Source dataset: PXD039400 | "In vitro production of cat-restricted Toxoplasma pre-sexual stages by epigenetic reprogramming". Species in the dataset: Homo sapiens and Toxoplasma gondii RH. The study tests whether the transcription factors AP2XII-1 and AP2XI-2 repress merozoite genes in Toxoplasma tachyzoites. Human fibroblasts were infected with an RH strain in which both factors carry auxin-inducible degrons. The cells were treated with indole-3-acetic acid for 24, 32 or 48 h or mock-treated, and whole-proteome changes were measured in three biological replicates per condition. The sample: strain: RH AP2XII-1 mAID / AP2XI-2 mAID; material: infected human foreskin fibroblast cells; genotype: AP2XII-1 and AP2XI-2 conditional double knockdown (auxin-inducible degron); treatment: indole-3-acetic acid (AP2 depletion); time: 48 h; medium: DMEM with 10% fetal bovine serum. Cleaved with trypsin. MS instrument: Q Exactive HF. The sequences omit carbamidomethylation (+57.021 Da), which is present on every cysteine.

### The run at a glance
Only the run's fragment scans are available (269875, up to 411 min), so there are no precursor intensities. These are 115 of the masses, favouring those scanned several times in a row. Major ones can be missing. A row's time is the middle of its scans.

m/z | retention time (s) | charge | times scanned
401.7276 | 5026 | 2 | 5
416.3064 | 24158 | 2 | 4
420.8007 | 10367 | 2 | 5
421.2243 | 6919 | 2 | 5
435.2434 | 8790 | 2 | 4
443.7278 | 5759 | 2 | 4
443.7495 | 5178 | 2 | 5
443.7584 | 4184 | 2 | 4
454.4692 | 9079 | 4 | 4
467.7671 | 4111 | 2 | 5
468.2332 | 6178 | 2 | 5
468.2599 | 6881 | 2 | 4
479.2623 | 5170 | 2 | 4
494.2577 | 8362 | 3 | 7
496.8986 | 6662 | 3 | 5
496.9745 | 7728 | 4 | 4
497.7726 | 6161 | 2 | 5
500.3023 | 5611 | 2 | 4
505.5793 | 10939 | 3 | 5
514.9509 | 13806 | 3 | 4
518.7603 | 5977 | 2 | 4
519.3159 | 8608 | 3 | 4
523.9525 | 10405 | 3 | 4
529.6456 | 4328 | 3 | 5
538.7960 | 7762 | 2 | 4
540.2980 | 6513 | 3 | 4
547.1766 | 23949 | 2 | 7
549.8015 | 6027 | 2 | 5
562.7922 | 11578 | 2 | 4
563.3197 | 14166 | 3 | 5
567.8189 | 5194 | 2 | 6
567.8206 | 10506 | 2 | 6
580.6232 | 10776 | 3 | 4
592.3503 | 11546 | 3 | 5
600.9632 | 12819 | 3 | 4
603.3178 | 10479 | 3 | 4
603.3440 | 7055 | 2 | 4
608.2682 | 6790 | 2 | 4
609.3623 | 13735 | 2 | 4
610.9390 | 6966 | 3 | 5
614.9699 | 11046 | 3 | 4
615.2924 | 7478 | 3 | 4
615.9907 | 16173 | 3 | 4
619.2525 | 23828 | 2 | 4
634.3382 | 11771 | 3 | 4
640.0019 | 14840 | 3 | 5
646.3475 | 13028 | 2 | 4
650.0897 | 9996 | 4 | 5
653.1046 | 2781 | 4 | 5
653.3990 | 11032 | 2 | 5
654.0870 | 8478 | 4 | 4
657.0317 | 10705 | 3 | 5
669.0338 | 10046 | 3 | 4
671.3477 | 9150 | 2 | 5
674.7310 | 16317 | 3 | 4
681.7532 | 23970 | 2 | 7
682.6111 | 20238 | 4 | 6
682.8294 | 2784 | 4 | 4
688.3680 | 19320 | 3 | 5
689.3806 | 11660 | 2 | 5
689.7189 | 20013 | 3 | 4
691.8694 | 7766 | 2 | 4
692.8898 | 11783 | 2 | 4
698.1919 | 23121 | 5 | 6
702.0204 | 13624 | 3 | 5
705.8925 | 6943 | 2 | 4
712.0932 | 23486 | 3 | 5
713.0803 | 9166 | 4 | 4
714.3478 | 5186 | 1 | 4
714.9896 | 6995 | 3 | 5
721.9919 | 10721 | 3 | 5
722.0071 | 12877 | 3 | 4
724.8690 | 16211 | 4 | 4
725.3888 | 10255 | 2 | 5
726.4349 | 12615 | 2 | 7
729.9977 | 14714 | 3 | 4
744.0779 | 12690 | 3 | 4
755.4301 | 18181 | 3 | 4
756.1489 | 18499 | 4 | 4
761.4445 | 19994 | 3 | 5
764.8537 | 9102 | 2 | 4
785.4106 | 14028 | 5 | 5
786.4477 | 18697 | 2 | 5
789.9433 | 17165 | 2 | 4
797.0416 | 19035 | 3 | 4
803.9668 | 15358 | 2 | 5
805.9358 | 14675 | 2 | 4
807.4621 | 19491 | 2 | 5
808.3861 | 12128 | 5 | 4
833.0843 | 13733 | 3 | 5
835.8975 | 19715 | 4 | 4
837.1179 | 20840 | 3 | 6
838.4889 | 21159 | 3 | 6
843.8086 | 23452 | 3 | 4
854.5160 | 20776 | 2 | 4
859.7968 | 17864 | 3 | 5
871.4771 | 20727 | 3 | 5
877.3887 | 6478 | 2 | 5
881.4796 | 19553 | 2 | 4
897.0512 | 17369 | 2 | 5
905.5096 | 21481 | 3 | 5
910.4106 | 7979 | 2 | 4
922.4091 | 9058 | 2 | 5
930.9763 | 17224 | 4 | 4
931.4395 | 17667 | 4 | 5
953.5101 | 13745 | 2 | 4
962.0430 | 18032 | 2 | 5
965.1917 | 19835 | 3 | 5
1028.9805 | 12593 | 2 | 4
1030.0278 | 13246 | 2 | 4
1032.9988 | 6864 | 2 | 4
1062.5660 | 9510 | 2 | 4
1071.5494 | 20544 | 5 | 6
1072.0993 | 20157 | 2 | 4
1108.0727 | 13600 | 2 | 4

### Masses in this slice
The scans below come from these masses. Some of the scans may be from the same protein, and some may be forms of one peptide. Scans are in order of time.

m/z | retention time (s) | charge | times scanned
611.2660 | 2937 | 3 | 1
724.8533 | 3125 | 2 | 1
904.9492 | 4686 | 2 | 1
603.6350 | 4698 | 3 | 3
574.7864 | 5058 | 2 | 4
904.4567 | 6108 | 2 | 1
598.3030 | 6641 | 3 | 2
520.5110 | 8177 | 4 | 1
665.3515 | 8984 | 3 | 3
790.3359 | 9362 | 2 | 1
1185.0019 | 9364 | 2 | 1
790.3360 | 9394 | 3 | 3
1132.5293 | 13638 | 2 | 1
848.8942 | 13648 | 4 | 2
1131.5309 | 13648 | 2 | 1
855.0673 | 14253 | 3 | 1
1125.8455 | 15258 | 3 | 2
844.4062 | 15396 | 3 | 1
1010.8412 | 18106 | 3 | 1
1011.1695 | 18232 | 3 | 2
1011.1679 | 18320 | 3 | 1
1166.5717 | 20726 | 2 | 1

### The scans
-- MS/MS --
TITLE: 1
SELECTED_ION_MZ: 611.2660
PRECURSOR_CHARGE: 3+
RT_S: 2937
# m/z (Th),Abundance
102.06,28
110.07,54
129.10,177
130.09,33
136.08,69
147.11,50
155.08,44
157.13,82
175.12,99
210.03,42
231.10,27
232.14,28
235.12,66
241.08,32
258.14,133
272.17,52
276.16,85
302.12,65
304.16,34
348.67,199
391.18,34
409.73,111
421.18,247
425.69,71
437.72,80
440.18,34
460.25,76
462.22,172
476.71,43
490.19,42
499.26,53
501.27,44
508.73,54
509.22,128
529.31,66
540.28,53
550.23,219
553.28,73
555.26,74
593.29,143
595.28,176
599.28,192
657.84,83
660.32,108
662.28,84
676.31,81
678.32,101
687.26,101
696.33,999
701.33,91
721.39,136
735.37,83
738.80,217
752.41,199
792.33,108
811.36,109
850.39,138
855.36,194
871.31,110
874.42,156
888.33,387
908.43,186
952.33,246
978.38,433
Top hit: AIPGM(ox)YNEEDPHADEK
Probability correct: 0.90
Lower-ranked matches: none in contention
Peak labels: y1 at 147.11, y2 at 276.16, y3 at 391.18, y4 at 462.22, y5 at 599.28, y6 at 696.33, y6^2 at 348.67, y7 at 811.36, y1-H2O at 129.10, y1-NH3 at 130.09, y2-H2O at 258.14, y6-H2O at 678.32, a2 at 157.13, internal-PGM(ox) at 302.12, internal-DPHA at 421.18, internal-PHADE at 550.23, immonium E at 102.06, immonium H at 110.07, immonium Y at 136.08

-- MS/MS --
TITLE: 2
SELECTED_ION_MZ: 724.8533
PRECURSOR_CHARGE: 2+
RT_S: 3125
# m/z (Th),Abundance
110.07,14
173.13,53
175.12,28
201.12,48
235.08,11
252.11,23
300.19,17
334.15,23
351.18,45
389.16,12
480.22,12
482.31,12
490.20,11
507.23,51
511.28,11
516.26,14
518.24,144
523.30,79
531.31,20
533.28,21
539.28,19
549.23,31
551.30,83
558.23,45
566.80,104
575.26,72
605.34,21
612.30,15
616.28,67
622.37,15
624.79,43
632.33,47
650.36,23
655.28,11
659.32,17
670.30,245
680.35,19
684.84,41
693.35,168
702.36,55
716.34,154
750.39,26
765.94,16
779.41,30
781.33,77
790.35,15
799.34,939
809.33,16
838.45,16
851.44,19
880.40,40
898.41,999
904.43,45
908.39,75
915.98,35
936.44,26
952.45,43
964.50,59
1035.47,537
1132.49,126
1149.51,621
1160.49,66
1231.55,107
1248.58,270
Top hit: SIVNHVEYTCAR
Probability correct: 0.99
Lower-ranked matches: none in contention
Peak labels: y1 at 175.12, y4 at 507.23, y5 at 670.30, y6 at 799.34, y7 at 898.41, y8 at 1035.47, y8^2 at 518.24, y9 at 1149.51, y9^2 at 575.26, y10 at 1248.58, y10^2 at 624.79, b2 at 201.12, b3 at 300.19, b5 at 551.30, b6 at 650.36, b7 at 779.41, y3-NH3 at 389.16, y4-NH3 at 490.20, y6-H2O at 781.33, y7-H2O at 880.40, y9-NH3 at 1132.49, y10-NH3 at 1231.55, y10-NH3^2 at 616.28, b5-H2O at 533.28, a2 at 173.13, a5 at 523.30, a6 at 622.37, p-NH3^2 at 716.34, internal-NH at 252.11, internal-VNH at 351.18, internal-NHVE at 480.22, immonium H at 110.07

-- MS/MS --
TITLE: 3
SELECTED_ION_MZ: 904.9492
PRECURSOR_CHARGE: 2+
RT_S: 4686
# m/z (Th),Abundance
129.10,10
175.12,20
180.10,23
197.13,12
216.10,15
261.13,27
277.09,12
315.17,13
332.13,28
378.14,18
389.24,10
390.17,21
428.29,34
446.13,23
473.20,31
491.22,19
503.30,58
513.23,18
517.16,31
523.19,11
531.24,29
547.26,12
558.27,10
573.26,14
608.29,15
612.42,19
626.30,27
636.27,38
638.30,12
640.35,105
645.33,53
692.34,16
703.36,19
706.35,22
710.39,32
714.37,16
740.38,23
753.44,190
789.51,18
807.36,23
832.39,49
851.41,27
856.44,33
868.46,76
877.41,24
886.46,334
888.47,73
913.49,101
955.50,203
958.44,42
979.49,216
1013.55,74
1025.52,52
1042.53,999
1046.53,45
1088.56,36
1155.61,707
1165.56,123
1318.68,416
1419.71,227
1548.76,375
Top hit: LM(ox)ETYISSDIHSIQR
Probability correct: 0.99
Lower-ranked matches: none in contention
Peak labels: y1 at 175.12, y4 at 503.30, y5 at 640.35, y6 at 753.44, y7 at 868.46, y8 at 955.50, y9 at 1042.53, y10 at 1155.61, y11 at 1318.68, y13 at 1548.76, b2 at 261.13, b3 at 390.17, b4 at 491.22, b2-CH4SO at 197.13, b4-H2O at 473.20, b5-H2O at 636.27, internal-M(ox)E at 277.09, internal-M(ox)ET at 378.14

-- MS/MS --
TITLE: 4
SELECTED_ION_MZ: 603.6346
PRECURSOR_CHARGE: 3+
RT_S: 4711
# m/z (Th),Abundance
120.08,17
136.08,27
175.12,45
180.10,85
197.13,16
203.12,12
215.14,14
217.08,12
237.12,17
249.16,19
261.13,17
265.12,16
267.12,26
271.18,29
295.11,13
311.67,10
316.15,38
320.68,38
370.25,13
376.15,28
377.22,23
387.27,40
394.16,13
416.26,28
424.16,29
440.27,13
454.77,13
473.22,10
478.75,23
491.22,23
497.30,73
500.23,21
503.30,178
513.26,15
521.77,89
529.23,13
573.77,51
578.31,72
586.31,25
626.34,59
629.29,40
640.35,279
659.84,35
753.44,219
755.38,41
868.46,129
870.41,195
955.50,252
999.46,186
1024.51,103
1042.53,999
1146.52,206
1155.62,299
The same neutral mass as scan 3, in a different charge state and at about the same time. Shared peaks include that scan's y1, y4, y5, y6, y7, y8, y9 and y10.
Top hit: LM(ox)ETYISSDIHSIQR
Probability correct: 0.99
Lower-ranked matches: none in contention
Peak labels: y1 at 175.12, y3 at 416.26, y4 at 503.30, y5 at 640.35, y5^2 at 320.68, y6 at 753.44, y6^2 at 377.22, y7 at 868.46, y8 at 955.50, y9 at 1042.53, y9^2 at 521.77, y10 at 1155.62, y10^2 at 578.31, y11^2 at 659.84, b2 at 261.13, b4 at 491.22, y5-H2O^2 at 311.67, y9-H2O at 1024.51, y9-NH3^2 at 513.26, b2-CH4SO at 197.13, internal-TY-CO at 237.12, internal-TY at 265.12, internal-SDI at 316.15, internal-ETY-H2O at 376.15, internal-ETY at 394.16, immonium Y at 136.08

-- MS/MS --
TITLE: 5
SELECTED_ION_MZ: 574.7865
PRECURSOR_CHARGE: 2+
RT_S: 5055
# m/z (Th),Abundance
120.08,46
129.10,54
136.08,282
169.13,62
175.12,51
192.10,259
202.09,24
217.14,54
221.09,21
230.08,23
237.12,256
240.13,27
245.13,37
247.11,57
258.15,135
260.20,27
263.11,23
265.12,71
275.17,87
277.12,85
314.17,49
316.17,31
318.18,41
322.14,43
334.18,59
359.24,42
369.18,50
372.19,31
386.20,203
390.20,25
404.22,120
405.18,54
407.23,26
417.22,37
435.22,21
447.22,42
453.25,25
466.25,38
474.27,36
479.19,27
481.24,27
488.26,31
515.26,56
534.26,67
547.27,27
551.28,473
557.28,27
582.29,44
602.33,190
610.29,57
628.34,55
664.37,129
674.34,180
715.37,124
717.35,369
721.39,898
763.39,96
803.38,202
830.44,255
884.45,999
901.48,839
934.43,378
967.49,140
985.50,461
Top hit: YTYGIFEQK
Probability correct: 0.99
Lower-ranked matches: none in contention
Peak labels: y2 at 275.17, y3 at 404.22, y4 at 551.28, y5 at 664.37, y6 at 721.39, y7 at 884.45, y8 at 985.50, b2 at 265.12, y1-H2O at 129.10, y2-NH3 at 258.15, y3-H2O at 386.20, y4-NH3 at 534.26, y8-H2O at 967.49, b2-H2O at 247.11, a2 at 237.12, internal-YG at 221.09, internal-FE at 277.12, internal-GIF at 318.18, internal-TYG at 322.14, internal-YGI at 334.18, internal-IFE-H2O at 372.19, internal-IFE at 390.20, internal-FEQ at 405.18, internal-TYGI at 435.22, internal-GIFE at 447.22, internal-YGIF at 481.24, immonium F at 120.08, immonium Y at 136.08
Looks chimeric with: LMAIDQDALR [z=2] - y1 at 175.12, b2 at 245.13, b3 at 316.17, y3 at 359.24, y4 at 474.27, y5 at 602.33, y6 at 717.35, y7 at 830.44, y8 at 901.48

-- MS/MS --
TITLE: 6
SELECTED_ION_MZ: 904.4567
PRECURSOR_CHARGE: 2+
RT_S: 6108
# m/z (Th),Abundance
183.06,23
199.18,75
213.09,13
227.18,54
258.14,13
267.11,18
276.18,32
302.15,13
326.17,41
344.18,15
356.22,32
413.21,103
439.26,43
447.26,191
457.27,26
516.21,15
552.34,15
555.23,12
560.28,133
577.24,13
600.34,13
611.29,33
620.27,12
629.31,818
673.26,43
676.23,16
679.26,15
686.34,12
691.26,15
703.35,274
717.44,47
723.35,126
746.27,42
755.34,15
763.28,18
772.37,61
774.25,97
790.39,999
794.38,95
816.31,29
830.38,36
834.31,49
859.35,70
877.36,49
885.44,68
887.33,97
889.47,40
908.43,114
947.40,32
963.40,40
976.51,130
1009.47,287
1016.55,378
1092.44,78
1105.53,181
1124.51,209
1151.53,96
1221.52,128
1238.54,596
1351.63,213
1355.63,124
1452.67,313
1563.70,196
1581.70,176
Top hit: LIETLNDTNAYFHEK
Probability correct: 0.90
Lower-ranked matches: none in contention
Peak labels: y3 at 413.21, y4 at 560.28, y5 at 723.35, y6 at 794.38, y7 at 908.43, y8 at 1009.47, y9 at 1124.51, y10 at 1238.54, y11 at 1351.63, y12 at 1452.67, y13 at 1581.70, b2 at 227.18, b3 at 356.22, b4 at 457.27, y2-H2O at 258.14, y10-NH3 at 1221.52, y13-H2O at 1563.70, b4-H2O at 439.26, b5-H2O at 552.34, a2 at 199.18, internal-HE at 267.11, internal-IET-H2O at 326.17, internal-IET at 344.18, internal-YFHE at 577.24

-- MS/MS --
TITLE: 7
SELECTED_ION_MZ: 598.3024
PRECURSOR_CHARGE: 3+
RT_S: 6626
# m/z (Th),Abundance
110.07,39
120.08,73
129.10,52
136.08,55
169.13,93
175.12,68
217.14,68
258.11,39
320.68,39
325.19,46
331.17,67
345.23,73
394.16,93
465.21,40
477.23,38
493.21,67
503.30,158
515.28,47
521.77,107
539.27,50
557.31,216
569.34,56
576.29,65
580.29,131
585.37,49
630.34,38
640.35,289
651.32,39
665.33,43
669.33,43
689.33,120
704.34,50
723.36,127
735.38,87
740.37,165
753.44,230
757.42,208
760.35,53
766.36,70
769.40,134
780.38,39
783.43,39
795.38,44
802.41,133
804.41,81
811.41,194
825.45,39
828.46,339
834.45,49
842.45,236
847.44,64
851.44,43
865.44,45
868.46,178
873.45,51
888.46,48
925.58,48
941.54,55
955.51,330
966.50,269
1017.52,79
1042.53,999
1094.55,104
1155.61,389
Relative to scan 4, the neutral mass is about 16.00 Da lighter. The peaks in common include that scan's y5, y5^2, y6, y7, y8, y9, y9^2 and y10.
Top hit: LMETYISSDIHSIQR
Probability correct: 0.99
Lower-ranked matches: none in contention
Peak labels: y1 at 175.12, y4 at 503.30, y5 at 640.35, y5^2 at 320.68, y6 at 753.44, y7 at 868.46, y8 at 955.51, y9 at 1042.53, y9^2 at 521.77, y10 at 1155.61, b12^2 at 689.33, y7-NH3 at 851.44, y11-NH3^2 at 651.32, y13-NH3^2 at 766.36, a2 at 217.14, internal-ETY at 394.16, immonium H at 110.07, immonium Y at 136.08

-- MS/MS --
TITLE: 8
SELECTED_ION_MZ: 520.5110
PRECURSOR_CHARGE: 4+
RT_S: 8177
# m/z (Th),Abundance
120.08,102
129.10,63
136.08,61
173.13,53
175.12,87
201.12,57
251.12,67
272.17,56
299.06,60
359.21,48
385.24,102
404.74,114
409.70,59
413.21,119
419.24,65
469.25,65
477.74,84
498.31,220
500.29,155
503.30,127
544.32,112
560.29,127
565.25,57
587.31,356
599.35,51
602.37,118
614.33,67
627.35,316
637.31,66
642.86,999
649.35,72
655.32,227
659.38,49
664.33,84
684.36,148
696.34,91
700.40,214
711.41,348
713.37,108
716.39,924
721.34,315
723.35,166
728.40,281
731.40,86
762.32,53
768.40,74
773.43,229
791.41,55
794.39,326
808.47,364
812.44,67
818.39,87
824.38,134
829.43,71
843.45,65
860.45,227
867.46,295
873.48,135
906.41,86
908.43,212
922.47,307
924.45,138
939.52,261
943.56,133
Compared with scan 6, the neutral mass is about 271.12 Da heavier. Recurring here: scan 6's y3, y4, y5, y6 and y7. Moved by the same mass: that scan's b3 to 627.35 (b5 here), b4 to 728.40 (b6 here).
Top hit: DRLIETLNDTNAYFHEK
Probability correct: 0.99
Lower-ranked matches: none in contention
Peak labels: y3 at 413.21, y4 at 560.29, y5 at 723.35, y6 at 794.39, y7 at 908.43, b4 at 498.31, b5 at 627.35, b6 at 728.40, y1-H2O at 129.10, a5 at 599.35, a6 at 700.40, immonium F at 120.08, immonium Y at 136.08

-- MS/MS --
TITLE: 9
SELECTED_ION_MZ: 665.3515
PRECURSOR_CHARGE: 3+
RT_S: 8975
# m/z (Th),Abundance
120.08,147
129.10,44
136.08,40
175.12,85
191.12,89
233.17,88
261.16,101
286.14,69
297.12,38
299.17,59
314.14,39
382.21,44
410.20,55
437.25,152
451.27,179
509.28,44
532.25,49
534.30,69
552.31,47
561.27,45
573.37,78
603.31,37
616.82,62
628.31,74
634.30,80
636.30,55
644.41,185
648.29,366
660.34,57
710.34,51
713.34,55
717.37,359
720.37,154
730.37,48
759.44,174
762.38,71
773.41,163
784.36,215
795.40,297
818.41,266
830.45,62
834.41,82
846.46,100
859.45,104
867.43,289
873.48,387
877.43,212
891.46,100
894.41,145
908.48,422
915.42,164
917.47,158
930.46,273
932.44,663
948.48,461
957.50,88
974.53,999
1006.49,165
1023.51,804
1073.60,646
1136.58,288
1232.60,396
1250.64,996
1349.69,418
Top hit: AFQNALVNLDIENNYKK
Probability correct: 0.99
Lower-ranked matches: none in contention
Peak labels: y4 at 552.31, y6 at 795.40, y7 at 908.48, y8 at 1023.51, y9 at 1136.58, y10 at 1250.64, y11 at 1349.69, b5 at 532.25, y1-H2O at 129.10, y7-NH3 at 891.46, y8-NH3 at 1006.49, y10-H2O at 1232.60, y10-H2O^2 at 616.82, b6-NH3 at 628.31, a2 at 191.12, internal-NAL at 299.17, internal-QNA at 314.14, immonium F at 120.08, immonium Y at 136.08

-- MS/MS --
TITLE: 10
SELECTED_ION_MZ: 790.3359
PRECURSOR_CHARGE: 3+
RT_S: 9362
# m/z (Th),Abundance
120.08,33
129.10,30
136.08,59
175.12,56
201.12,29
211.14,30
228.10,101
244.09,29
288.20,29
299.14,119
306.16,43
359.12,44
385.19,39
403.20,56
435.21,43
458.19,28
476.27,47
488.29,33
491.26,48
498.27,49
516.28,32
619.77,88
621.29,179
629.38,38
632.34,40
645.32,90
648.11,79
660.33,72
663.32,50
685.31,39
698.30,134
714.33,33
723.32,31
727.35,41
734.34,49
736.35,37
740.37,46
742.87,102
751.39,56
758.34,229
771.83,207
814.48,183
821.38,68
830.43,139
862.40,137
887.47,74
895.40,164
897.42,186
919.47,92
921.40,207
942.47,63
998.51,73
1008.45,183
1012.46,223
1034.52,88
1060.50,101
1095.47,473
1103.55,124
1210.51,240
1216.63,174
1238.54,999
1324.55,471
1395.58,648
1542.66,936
Top hit: (ac)-ANAADENVFANDSSYHWEMR
Probability correct: 0.99
Lower-ranked matches: none in contention
Peak labels: y1 at 175.12, y2 at 306.16, y3 at 435.21, y4 at 621.29, y5 at 758.34, y6 at 921.40, y7 at 1008.45, y8 at 1095.47, y9 at 1210.51, y10 at 1324.55, y11 at 1395.58, y11^2 at 698.30, y12 at 1542.66, y12^2 at 771.83, y13^2 at 821.38, b2 at 228.10, b3 at 299.14, internal-EN at 244.09, internal-DEN at 359.12, internal-DENV at 458.19, immonium F at 120.08, immonium Y at 136.08

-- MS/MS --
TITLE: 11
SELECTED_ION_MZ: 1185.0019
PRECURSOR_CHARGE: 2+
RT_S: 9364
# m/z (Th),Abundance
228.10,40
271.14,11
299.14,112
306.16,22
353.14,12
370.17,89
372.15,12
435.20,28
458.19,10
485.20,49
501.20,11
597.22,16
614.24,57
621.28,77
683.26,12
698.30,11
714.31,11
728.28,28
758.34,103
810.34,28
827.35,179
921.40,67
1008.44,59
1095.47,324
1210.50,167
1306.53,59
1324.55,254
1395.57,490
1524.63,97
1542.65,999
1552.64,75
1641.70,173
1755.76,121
The same neutral mass as scan 10, in a different charge state and at about the same time. The peaks in common include that scan's y5, y6, y7, y8, y9, y10, y11 and y12.
Top hit: (ac)-ANAADENVFANDSSYHWEMR
Probability correct: 0.99
Lower-ranked matches: none in contention
Peak labels: y2 at 306.16, y3 at 435.20, y4 at 621.28, y5 at 758.34, y6 at 921.40, y7 at 1008.44, y8 at 1095.47, y9 at 1210.50, y10 at 1324.55, y11 at 1395.57, y12 at 1542.65, y13 at 1641.70, y14 at 1755.76, b2 at 228.10, b3 at 299.14, b4 at 370.17, b5 at 485.20, b6 at 614.24, b7 at 728.28, b8 at 827.35, y10-H2O at 1306.53, y12-H2O at 1524.63, b4-NH3 at 353.14, b6-NH3 at 597.22, b8-NH3 at 810.34, a3 at 271.14, internal-NAAD at 372.15, internal-DENV at 458.19

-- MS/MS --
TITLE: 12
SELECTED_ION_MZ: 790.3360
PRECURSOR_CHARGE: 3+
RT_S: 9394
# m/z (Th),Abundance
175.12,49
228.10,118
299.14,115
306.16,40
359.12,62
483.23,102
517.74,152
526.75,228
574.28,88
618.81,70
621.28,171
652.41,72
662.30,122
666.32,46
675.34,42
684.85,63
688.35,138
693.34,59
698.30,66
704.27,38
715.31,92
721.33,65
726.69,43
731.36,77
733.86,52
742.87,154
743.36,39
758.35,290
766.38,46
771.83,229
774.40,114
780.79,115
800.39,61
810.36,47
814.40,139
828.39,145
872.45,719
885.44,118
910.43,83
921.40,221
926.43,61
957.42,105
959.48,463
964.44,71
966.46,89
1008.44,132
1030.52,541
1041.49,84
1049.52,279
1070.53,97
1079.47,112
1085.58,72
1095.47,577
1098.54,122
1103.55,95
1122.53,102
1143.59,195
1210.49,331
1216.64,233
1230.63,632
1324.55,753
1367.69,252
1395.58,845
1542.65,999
The same precursor as scan 10. Shared peaks include scan 10's y7, y8, y9, y10, y11, y11^2, y12 and y12^2.
Top hit: (ac)-ANAADENVFANDSSYHWEMR
Probability correct: 0.99
Lower-ranked matches: none in contention
Peak labels: y1 at 175.12, y2 at 306.16, y4 at 621.28, y5 at 758.35, y6 at 921.40, y7 at 1008.44, y8 at 1095.47, y9 at 1210.49, y10 at 1324.55, y11 at 1395.58, y11^2 at 698.30, y12 at 1542.65, y12^2 at 771.83, b2 at 228.10, b3 at 299.14, internal-DEN at 359.12

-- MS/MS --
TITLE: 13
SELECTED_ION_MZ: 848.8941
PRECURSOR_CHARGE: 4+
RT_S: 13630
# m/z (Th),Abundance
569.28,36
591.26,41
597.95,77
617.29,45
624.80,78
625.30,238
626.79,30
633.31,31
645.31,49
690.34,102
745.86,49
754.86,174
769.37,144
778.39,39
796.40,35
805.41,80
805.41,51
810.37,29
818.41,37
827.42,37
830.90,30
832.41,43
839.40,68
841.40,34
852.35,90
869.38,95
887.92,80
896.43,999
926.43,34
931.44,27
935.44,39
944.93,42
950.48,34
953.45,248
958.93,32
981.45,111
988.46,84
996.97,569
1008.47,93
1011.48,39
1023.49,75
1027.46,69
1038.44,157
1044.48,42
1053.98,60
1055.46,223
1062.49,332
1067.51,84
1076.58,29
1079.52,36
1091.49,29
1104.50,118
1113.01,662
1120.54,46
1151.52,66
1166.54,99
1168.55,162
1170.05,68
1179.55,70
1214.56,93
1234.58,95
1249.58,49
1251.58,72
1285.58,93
Top hit: QVEHPDYWLTMSNPWEIERPDCTYAVR
Probability correct: 0.90
Lower-ranked matches: none in contention
Peak labels: y6 at 769.37, y8 at 981.45, y9^2 at 569.28, y11^2 at 690.34, y12^2 at 754.86, y14^2 at 896.43, y14^3 at 597.95, y15^2 at 953.45, y16^2 at 996.97, y17^2 at 1062.49, y18^2 at 1113.01, b7 at 869.38, b8 at 1055.46, y12-H2O^2 at 745.86, y14-NH3^2 at 887.92, y15-NH3^2 at 944.93, y16-NH3^2 at 988.46, y18-NH3^2 at 1104.50, b7-NH3 at 852.35, b8-NH3 at 1038.44, b9-NH3 at 1151.52, b10-H2O at 1251.58, b10-NH3^2 at 626.79, a8 at 1027.46

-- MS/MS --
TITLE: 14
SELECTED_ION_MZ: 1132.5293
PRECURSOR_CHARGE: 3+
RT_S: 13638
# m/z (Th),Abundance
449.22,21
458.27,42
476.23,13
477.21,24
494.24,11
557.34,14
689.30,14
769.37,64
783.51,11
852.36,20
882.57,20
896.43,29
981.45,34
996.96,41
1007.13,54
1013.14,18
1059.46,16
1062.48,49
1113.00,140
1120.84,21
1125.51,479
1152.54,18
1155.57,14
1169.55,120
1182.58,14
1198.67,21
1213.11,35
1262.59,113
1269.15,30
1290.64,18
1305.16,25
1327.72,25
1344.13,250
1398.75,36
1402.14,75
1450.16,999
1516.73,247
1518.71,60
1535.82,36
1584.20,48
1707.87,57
Top hit: QVEHPDYWLTMSNPWEIERPDCTYAVR as its M+3 isotope
Probability correct: 0.90
Lower-ranked matches: none in contention
Peak labels: y6 at 769.37, y8 at 981.45, y14^2 at 896.43, y16^2 at 996.96, y17^2 at 1062.48, y18^2 at 1113.00, y19^2 at 1169.55, y20^2 at 1262.59, y21^2 at 1344.13, y23^2 at 1450.16, y24^2 at 1518.71, b4 at 494.24, b4-H2O at 476.23, b4-NH3 at 477.21, b6-NH3 at 689.30, b7-NH3 at 852.36, p-H2O^3 at 1125.51

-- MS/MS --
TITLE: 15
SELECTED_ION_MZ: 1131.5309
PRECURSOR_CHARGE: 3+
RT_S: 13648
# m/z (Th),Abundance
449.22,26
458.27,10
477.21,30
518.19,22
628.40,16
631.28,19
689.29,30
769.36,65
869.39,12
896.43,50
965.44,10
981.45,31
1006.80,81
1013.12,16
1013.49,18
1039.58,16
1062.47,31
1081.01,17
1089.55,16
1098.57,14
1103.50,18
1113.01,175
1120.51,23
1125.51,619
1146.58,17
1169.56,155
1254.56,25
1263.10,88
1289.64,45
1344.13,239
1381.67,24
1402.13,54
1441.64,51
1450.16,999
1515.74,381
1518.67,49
The same neutral mass as scan 13, at another charge and at about the same time. Recurring here: that scan's b7, y6, y8, y14^2, y17^2 and y18^2.
Top hit: QVEHPDYWLTMSNPWEIERPDCTYAVR
Probability correct: 0.90
Lower-ranked matches: none in contention
Peak labels: y6 at 769.36, y8 at 981.45, y14^2 at 896.43, y17^2 at 1062.47, y18^2 at 1113.01, y19^2 at 1169.56, y21^2 at 1344.13, y23^2 at 1450.16, y24^2 at 1518.67, b7 at 869.39, y9-NH3 at 1120.51, y23-NH3^2 at 1441.64, b4-NH3 at 477.21, b6-NH3 at 689.29, p-H2O^3 at 1125.51

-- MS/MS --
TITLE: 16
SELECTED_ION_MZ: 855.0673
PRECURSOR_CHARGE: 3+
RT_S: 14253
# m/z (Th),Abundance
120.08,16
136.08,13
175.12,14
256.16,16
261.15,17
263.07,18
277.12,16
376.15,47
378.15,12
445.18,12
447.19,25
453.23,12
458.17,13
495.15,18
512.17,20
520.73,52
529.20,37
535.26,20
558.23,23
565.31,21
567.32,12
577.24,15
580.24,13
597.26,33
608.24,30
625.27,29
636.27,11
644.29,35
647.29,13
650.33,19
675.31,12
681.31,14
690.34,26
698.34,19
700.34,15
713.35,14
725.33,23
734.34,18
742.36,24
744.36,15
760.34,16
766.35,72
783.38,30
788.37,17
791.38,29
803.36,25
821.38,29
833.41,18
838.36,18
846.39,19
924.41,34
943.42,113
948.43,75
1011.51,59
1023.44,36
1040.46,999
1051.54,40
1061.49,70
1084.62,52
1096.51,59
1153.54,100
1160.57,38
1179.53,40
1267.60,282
Top hit: LAACFLDSM(ox)ATVNLPCW(diox)GYGIR
Probability correct: 0.40
Lower-ranked matches: none in contention
Peak labels: y1 at 175.12, y5 at 565.31, y6 at 783.38, y7 at 943.42, y8 at 1040.46, y8^2 at 520.73, y9 at 1153.54, y10 at 1267.60, y12^2 at 734.34, b7 at 791.38, y6-NH3 at 766.35, y8-NH3 at 1023.44, y11-NH3^2 at 675.31, b11-H2O at 1179.53, immonium F at 120.08, immonium Y at 136.08

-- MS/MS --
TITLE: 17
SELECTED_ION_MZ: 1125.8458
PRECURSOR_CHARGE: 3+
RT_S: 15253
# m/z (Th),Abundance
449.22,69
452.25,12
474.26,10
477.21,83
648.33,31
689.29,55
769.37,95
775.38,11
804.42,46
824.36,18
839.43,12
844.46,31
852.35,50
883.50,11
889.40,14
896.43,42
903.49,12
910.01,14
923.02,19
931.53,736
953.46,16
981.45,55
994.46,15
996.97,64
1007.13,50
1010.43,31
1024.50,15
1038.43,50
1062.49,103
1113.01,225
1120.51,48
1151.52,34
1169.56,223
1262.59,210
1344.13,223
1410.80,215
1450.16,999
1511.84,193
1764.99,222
Against scan 13, the neutral mass is about 17.03 Da lighter. Recurring here: scan 13's y6, y8, y14^2, y15^2, y16^2, y17^2 and y18^2. Shifted by that mass: scan 13's b7 to 852.35, b8 to 1038.43.
Top hit: (pyro)-QVEHPDYWLTMSNPWEIERPDCTYAVR
Probability correct: 0.90
Lower-ranked matches: none in contention
Peak labels: y6 at 769.37, y8 at 981.45, y14^2 at 896.43, y15^2 at 953.46, y16^2 at 996.97, y17^2 at 1062.49, y18^2 at 1113.01, y19^2 at 1169.56, y20^2 at 1262.59, y21^2 at 1344.13, y23^2 at 1450.16, b4 at 477.21, b6 at 689.29, b7 at 852.35, b8 at 1038.43, b9 at 1151.52, y9-NH3 at 1120.51, a4 at 449.22, a7 at 824.36

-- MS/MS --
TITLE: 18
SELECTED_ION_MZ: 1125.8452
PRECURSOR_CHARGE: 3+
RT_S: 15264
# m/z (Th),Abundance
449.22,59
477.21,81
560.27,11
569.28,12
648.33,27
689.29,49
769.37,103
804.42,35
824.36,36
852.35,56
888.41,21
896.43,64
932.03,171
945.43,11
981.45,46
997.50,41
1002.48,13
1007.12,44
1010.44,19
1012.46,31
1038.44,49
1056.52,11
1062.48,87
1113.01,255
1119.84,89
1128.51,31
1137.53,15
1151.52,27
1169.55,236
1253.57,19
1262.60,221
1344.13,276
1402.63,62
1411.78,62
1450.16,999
The same precursor as scan 17 and at about the same time. Recurring here: scan 17's y8, y14^2, y17^2, y18^2, y19^2, y20^2, y21^2 and y23^2.
Top hit: (pyro)-QVEHPDYWLTMSNPWEIERPDCTYAVR
Probability correct: 0.90
Lower-ranked matches: none in contention
Peak labels: y6 at 769.37, y8 at 981.45, y9 at 1137.53, y9^2 at 569.28, y14^2 at 896.43, y17^2 at 1062.48, y18^2 at 1113.01, y19^2 at 1169.55, y20^2 at 1262.60, y21^2 at 1344.13, y23^2 at 1450.16, b4 at 477.21, b6 at 689.29, b7 at 852.35, b8 at 1038.44, b9 at 1151.52, y9-H2O^2 at 560.27, y20-H2O^2 at 1253.57, a4 at 449.22, a7 at 824.36, a8 at 1010.44, p-H2O^3 at 1119.84

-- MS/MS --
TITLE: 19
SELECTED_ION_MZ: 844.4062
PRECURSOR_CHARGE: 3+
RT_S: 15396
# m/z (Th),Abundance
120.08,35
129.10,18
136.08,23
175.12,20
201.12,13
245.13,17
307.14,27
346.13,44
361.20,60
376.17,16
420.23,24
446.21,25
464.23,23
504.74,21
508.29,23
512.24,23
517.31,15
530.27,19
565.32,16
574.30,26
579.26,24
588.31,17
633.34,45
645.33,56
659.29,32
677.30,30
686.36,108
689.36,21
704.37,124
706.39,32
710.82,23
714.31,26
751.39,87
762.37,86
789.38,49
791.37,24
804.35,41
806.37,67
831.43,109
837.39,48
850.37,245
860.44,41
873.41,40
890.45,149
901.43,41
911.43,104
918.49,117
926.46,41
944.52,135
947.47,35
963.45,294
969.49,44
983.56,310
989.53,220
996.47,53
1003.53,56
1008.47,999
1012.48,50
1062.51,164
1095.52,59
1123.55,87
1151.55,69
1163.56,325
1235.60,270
Top hit: LAACFLDSM(ox)ATVNLPCWGYGIR
Probability correct: 0.90
Lower-ranked matches: none in contention
Peak labels: y1 at 175.12, y4 at 508.29, y5 at 565.32, y6 at 751.39, y7 at 911.43, y8 at 1008.47, y8^2 at 504.74, y10 at 1235.60, b7 at 791.37, immonium F at 120.08, immonium Y at 136.08
Looks chimeric with: SEELAFEYCNAGGIATIANVICK [z=3] - y2 at 307.14, b3 at 346.13, y3 at 420.23, y5 at 633.34, y6 at 704.37

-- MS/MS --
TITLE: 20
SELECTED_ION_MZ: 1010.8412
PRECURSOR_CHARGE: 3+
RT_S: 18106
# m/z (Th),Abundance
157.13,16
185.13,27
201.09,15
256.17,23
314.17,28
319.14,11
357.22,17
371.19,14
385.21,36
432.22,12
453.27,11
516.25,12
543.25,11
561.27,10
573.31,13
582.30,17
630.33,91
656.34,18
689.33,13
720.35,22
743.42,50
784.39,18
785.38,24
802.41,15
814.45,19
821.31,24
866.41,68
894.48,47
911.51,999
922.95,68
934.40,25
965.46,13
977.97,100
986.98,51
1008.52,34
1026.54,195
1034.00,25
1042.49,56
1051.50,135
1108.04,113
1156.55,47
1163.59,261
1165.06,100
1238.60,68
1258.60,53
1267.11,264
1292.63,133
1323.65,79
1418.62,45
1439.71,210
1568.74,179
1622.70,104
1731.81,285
Top hit: ALAELGFNLEQLYEFEHDPALGNGGLGR
Probability correct: 0.99
Lower-ranked matches: none in contention
Peak labels: y6 at 573.31, y7 at 630.33, y8 at 743.42, y9 at 814.45, y10 at 911.51, y11 at 1026.54, y12 at 1163.59, y12^2 at 582.30, y13 at 1292.63, y14 at 1439.71, y14^2 at 720.35, y15 at 1568.74, y16 at 1731.81, y16^2 at 866.41, y17^2 at 922.95, y18^2 at 986.98, y19^2 at 1051.50, y20^2 at 1108.04, y21^2 at 1165.06, y22^2 at 1238.60, y23^2 at 1267.11, y24^2 at 1323.65, b2 at 185.13, b3 at 256.17, b4 at 385.21, y10-NH3 at 894.48, y11-H2O at 1008.52, y18-H2O^2 at 977.97, y19-H2O^2 at 1042.49, y21-NH3^2 at 1156.55, y23-NH3^2 at 1258.60, a2 at 157.13, a4 at 357.22, internal-AE at 201.09, internal-LAE at 314.17, internal-GFN at 319.14, internal-LEQ at 371.19, internal-LGFN at 432.22

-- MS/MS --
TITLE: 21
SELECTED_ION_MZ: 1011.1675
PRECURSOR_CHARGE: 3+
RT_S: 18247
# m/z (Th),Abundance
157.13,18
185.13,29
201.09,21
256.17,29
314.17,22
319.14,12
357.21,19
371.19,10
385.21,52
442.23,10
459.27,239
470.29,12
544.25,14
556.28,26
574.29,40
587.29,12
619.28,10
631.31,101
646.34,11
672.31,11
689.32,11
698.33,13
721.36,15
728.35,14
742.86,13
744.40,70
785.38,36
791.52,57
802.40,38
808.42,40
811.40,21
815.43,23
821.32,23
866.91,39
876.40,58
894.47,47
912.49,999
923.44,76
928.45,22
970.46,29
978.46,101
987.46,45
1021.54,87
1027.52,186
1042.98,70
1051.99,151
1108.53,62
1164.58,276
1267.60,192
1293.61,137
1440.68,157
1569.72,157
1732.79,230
Relative to scan 20, this peptide measures about 0.98 Da heavier. The peaks in common include that scan's b2, b3 and b4. Moved by the same mass: that scan's y6 to 574.29, y7 to 631.31, y8 to 744.40, y9 to 815.43, y10 to 912.49.
Top hit: ALAELGFNLEQLYEFEHDPALGN(deam)GGLGR
Probability correct: 0.99
Lower-ranked matches: none in contention
Peak labels: y5 at 459.27, y6 at 574.29, y7 at 631.31, y8 at 744.40, y9 at 815.43, y10 at 912.49, y11 at 1027.52, y12 at 1164.58, y13 at 1293.61, y14 at 1440.68, y15 at 1569.72, y15^2 at 785.38, y16 at 1732.79, y16^2 at 866.91, y17^2 at 923.44, y18^2 at 987.46, y19^2 at 1051.99, y20^2 at 1108.53, y23^2 at 1267.60, b2 at 185.13, b3 at 256.17, b4 at 385.21, y5-NH3 at 442.23, y18-H2O^2 at 978.46, y19-H2O^2 at 1042.98, a2 at 157.13, a4 at 357.21, internal-AE at 201.09, internal-LAE at 314.17, internal-GFN at 319.14, internal-LEQ at 371.19

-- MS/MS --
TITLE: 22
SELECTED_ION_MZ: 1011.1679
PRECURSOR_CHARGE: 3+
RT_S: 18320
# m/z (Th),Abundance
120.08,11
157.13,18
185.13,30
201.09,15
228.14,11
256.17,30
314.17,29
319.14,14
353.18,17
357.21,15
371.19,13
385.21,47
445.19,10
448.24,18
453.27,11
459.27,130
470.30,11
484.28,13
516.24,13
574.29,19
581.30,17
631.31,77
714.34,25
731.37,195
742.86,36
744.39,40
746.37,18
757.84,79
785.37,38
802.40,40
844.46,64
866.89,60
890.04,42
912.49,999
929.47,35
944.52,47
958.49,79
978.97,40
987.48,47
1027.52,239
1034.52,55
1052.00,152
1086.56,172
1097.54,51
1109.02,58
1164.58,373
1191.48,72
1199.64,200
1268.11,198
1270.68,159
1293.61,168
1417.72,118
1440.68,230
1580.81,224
Same precursor as scan 21. Recurring here: that scan's y11, y12, y13, y14, y15^2, y16^2, y18^2 and y19^2.
Top hit: ALAELGFNLEQLYEFEHDPALGN(deam)GGLGR
Probability correct: 0.98
Lower-ranked matches: none in contention
Peak labels: y5 at 459.27, y6 at 574.29, y7 at 631.31, y8 at 744.39, y10 at 912.49, y11 at 1027.52, y12 at 1164.58, y13 at 1293.61, y14 at 1440.68, y15^2 at 785.37, y16^2 at 866.89, y18^2 at 987.48, y19^2 at 1052.00, b2 at 185.13, b3 at 256.17, b4 at 385.21, b19^2 at 1109.02, y10-NH3^2 at 448.24, y18-NH3^2 at 978.97, a2 at 157.13, a4 at 357.21, internal-AE at 201.09, internal-NL at 228.14, internal-LAE at 314.17, internal-GFN at 319.14, internal-LEQ-H2O at 353.18, internal-LEQ at 371.19, internal-LEQL at 484.28, immonium F at 120.08

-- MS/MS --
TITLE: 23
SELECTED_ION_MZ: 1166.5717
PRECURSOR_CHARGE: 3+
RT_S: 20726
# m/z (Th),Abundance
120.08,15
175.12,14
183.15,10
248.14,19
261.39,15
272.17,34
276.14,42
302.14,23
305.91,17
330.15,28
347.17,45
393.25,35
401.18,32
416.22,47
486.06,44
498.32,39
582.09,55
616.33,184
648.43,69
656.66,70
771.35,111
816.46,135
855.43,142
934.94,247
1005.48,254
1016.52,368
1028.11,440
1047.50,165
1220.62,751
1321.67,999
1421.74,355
Top hit: LM(ox)ETYISSDIHSIQRSIVN(deam)HVEYTCARTR as its M+1 isotope
Probability correct: 0.25
Lower-ranked matches: LM(ox)ETYISSDIHSIQRSIVNHVEYTCARTR as its M+2 isotope (confidence 0.20); LM(ox)ETYISSDIHSIQ(deam)RSIVNHVEYTCARTR as its M+1 isotope (confidence 0.05)
Peak labels, taking the likeliest candidate: y1 at 175.12

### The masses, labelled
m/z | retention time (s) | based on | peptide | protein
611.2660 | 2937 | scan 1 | AIPGM(ox)YNEEDPHADEK | Alpha-1,4 glucan phosphorylase (A0A125YFU7)
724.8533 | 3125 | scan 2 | SIVNHVEYTCAR | Alpha-1,4 glucan phosphorylase (A0A125YFU7)
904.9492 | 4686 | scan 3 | LM(ox)ETYISSDIHSIQR | Alpha-1,4 glucan phosphorylase (A0A125YFU7)
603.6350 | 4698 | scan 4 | LM(ox)ETYISSDIHSIQR | Alpha-1,4 glucan phosphorylase (A0A125YFU7)
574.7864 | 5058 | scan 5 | YTYGIFEQK | Alpha-1,4 glucan phosphorylase (A0A125YFU7)
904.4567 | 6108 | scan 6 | LIETLNDTNAYFHEK | Alpha-1,4 glucan phosphorylase (A0A125YFU7)
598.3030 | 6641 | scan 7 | LMETYISSDIHSIQR | Alpha-1,4 glucan phosphorylase (A0A125YFU7)
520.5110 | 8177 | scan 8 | DRLIETLNDTNAYFHEK | Alpha-1,4 glucan phosphorylase (A0A125YFU7)
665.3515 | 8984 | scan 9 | AFQNALVNLDIENNYKK | Alpha-1,4 glucan phosphorylase (A0A125YFU7)
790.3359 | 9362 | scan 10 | (ac)-ANAADENVFANDSSYHWEMR | Alpha-1,4 glucan phosphorylase (A0A125YFU7)
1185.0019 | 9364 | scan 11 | (ac)-ANAADENVFANDSSYHWEMR | Alpha-1,4 glucan phosphorylase (A0A125YFU7)
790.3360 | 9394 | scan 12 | (ac)-ANAADENVFANDSSYHWEMR | Alpha-1,4 glucan phosphorylase (A0A125YFU7)
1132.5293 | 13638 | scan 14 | QVEHPDYWLTMSNPWEIERPDCTYAVR as its M+3 isotope | Alpha-1,4 glucan phosphorylase (A0A125YFU7)
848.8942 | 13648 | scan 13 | QVEHPDYWLTMSNPWEIERPDCTYAVR | Alpha-1,4 glucan phosphorylase (A0A125YFU7)
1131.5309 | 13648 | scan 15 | QVEHPDYWLTMSNPWEIERPDCTYAVR | Alpha-1,4 glucan phosphorylase (A0A125YFU7)
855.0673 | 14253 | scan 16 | LAACFLDSM(ox)ATVNLPCW(diox)GYGIR (only a guess) | Alpha-1,4 glucan phosphorylase (A0A125YFU7), if the peptide is right
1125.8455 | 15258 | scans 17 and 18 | (pyro)-QVEHPDYWLTMSNPWEIERPDCTYAVR | Alpha-1,4 glucan phosphorylase (A0A125YFU7)
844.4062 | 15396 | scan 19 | LAACFLDSM(ox)ATVNLPCWGYGIR | Alpha-1,4 glucan phosphorylase (A0A125YFU7)
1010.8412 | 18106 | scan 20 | ALAELGFNLEQLYEFEHDPALGNGGLGR | Alpha-1,4 glucan phosphorylase (A0A125YFU7)
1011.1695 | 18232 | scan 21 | ALAELGFNLEQLYEFEHDPALGN(deam)GGLGR | Alpha-1,4 glucan phosphorylase (A0A125YFU7)
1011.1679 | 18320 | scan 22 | ALAELGFNLEQLYEFEHDPALGN(deam)GGLGR | Alpha-1,4 glucan phosphorylase (A0A125YFU7)
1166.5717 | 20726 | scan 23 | LM(ox)ETYISSDIHSIQRSIVN(deam)HVEYTCARTR as its M+1 isotope (only a guess) | Alpha-1,4 glucan phosphorylase (A0A125YFU7), if the peptide is right

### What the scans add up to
- Scans 1, 2, 3, 4, 5, 6, 7, 8, 9, 10, 11, 12, 13, 14, 15, 17, 18, 19, 20, 21 and 22: 11 peptides of Alpha-1,4 glucan phosphorylase (BN1205_094750, A0A125YFU7, Toxoplasma gondii). These scans cover residues 2-21, 36-51, 58-84, 104-120, 137-212 and 218-244 of its 913 residues. Scans 16 and 23 may belong here too.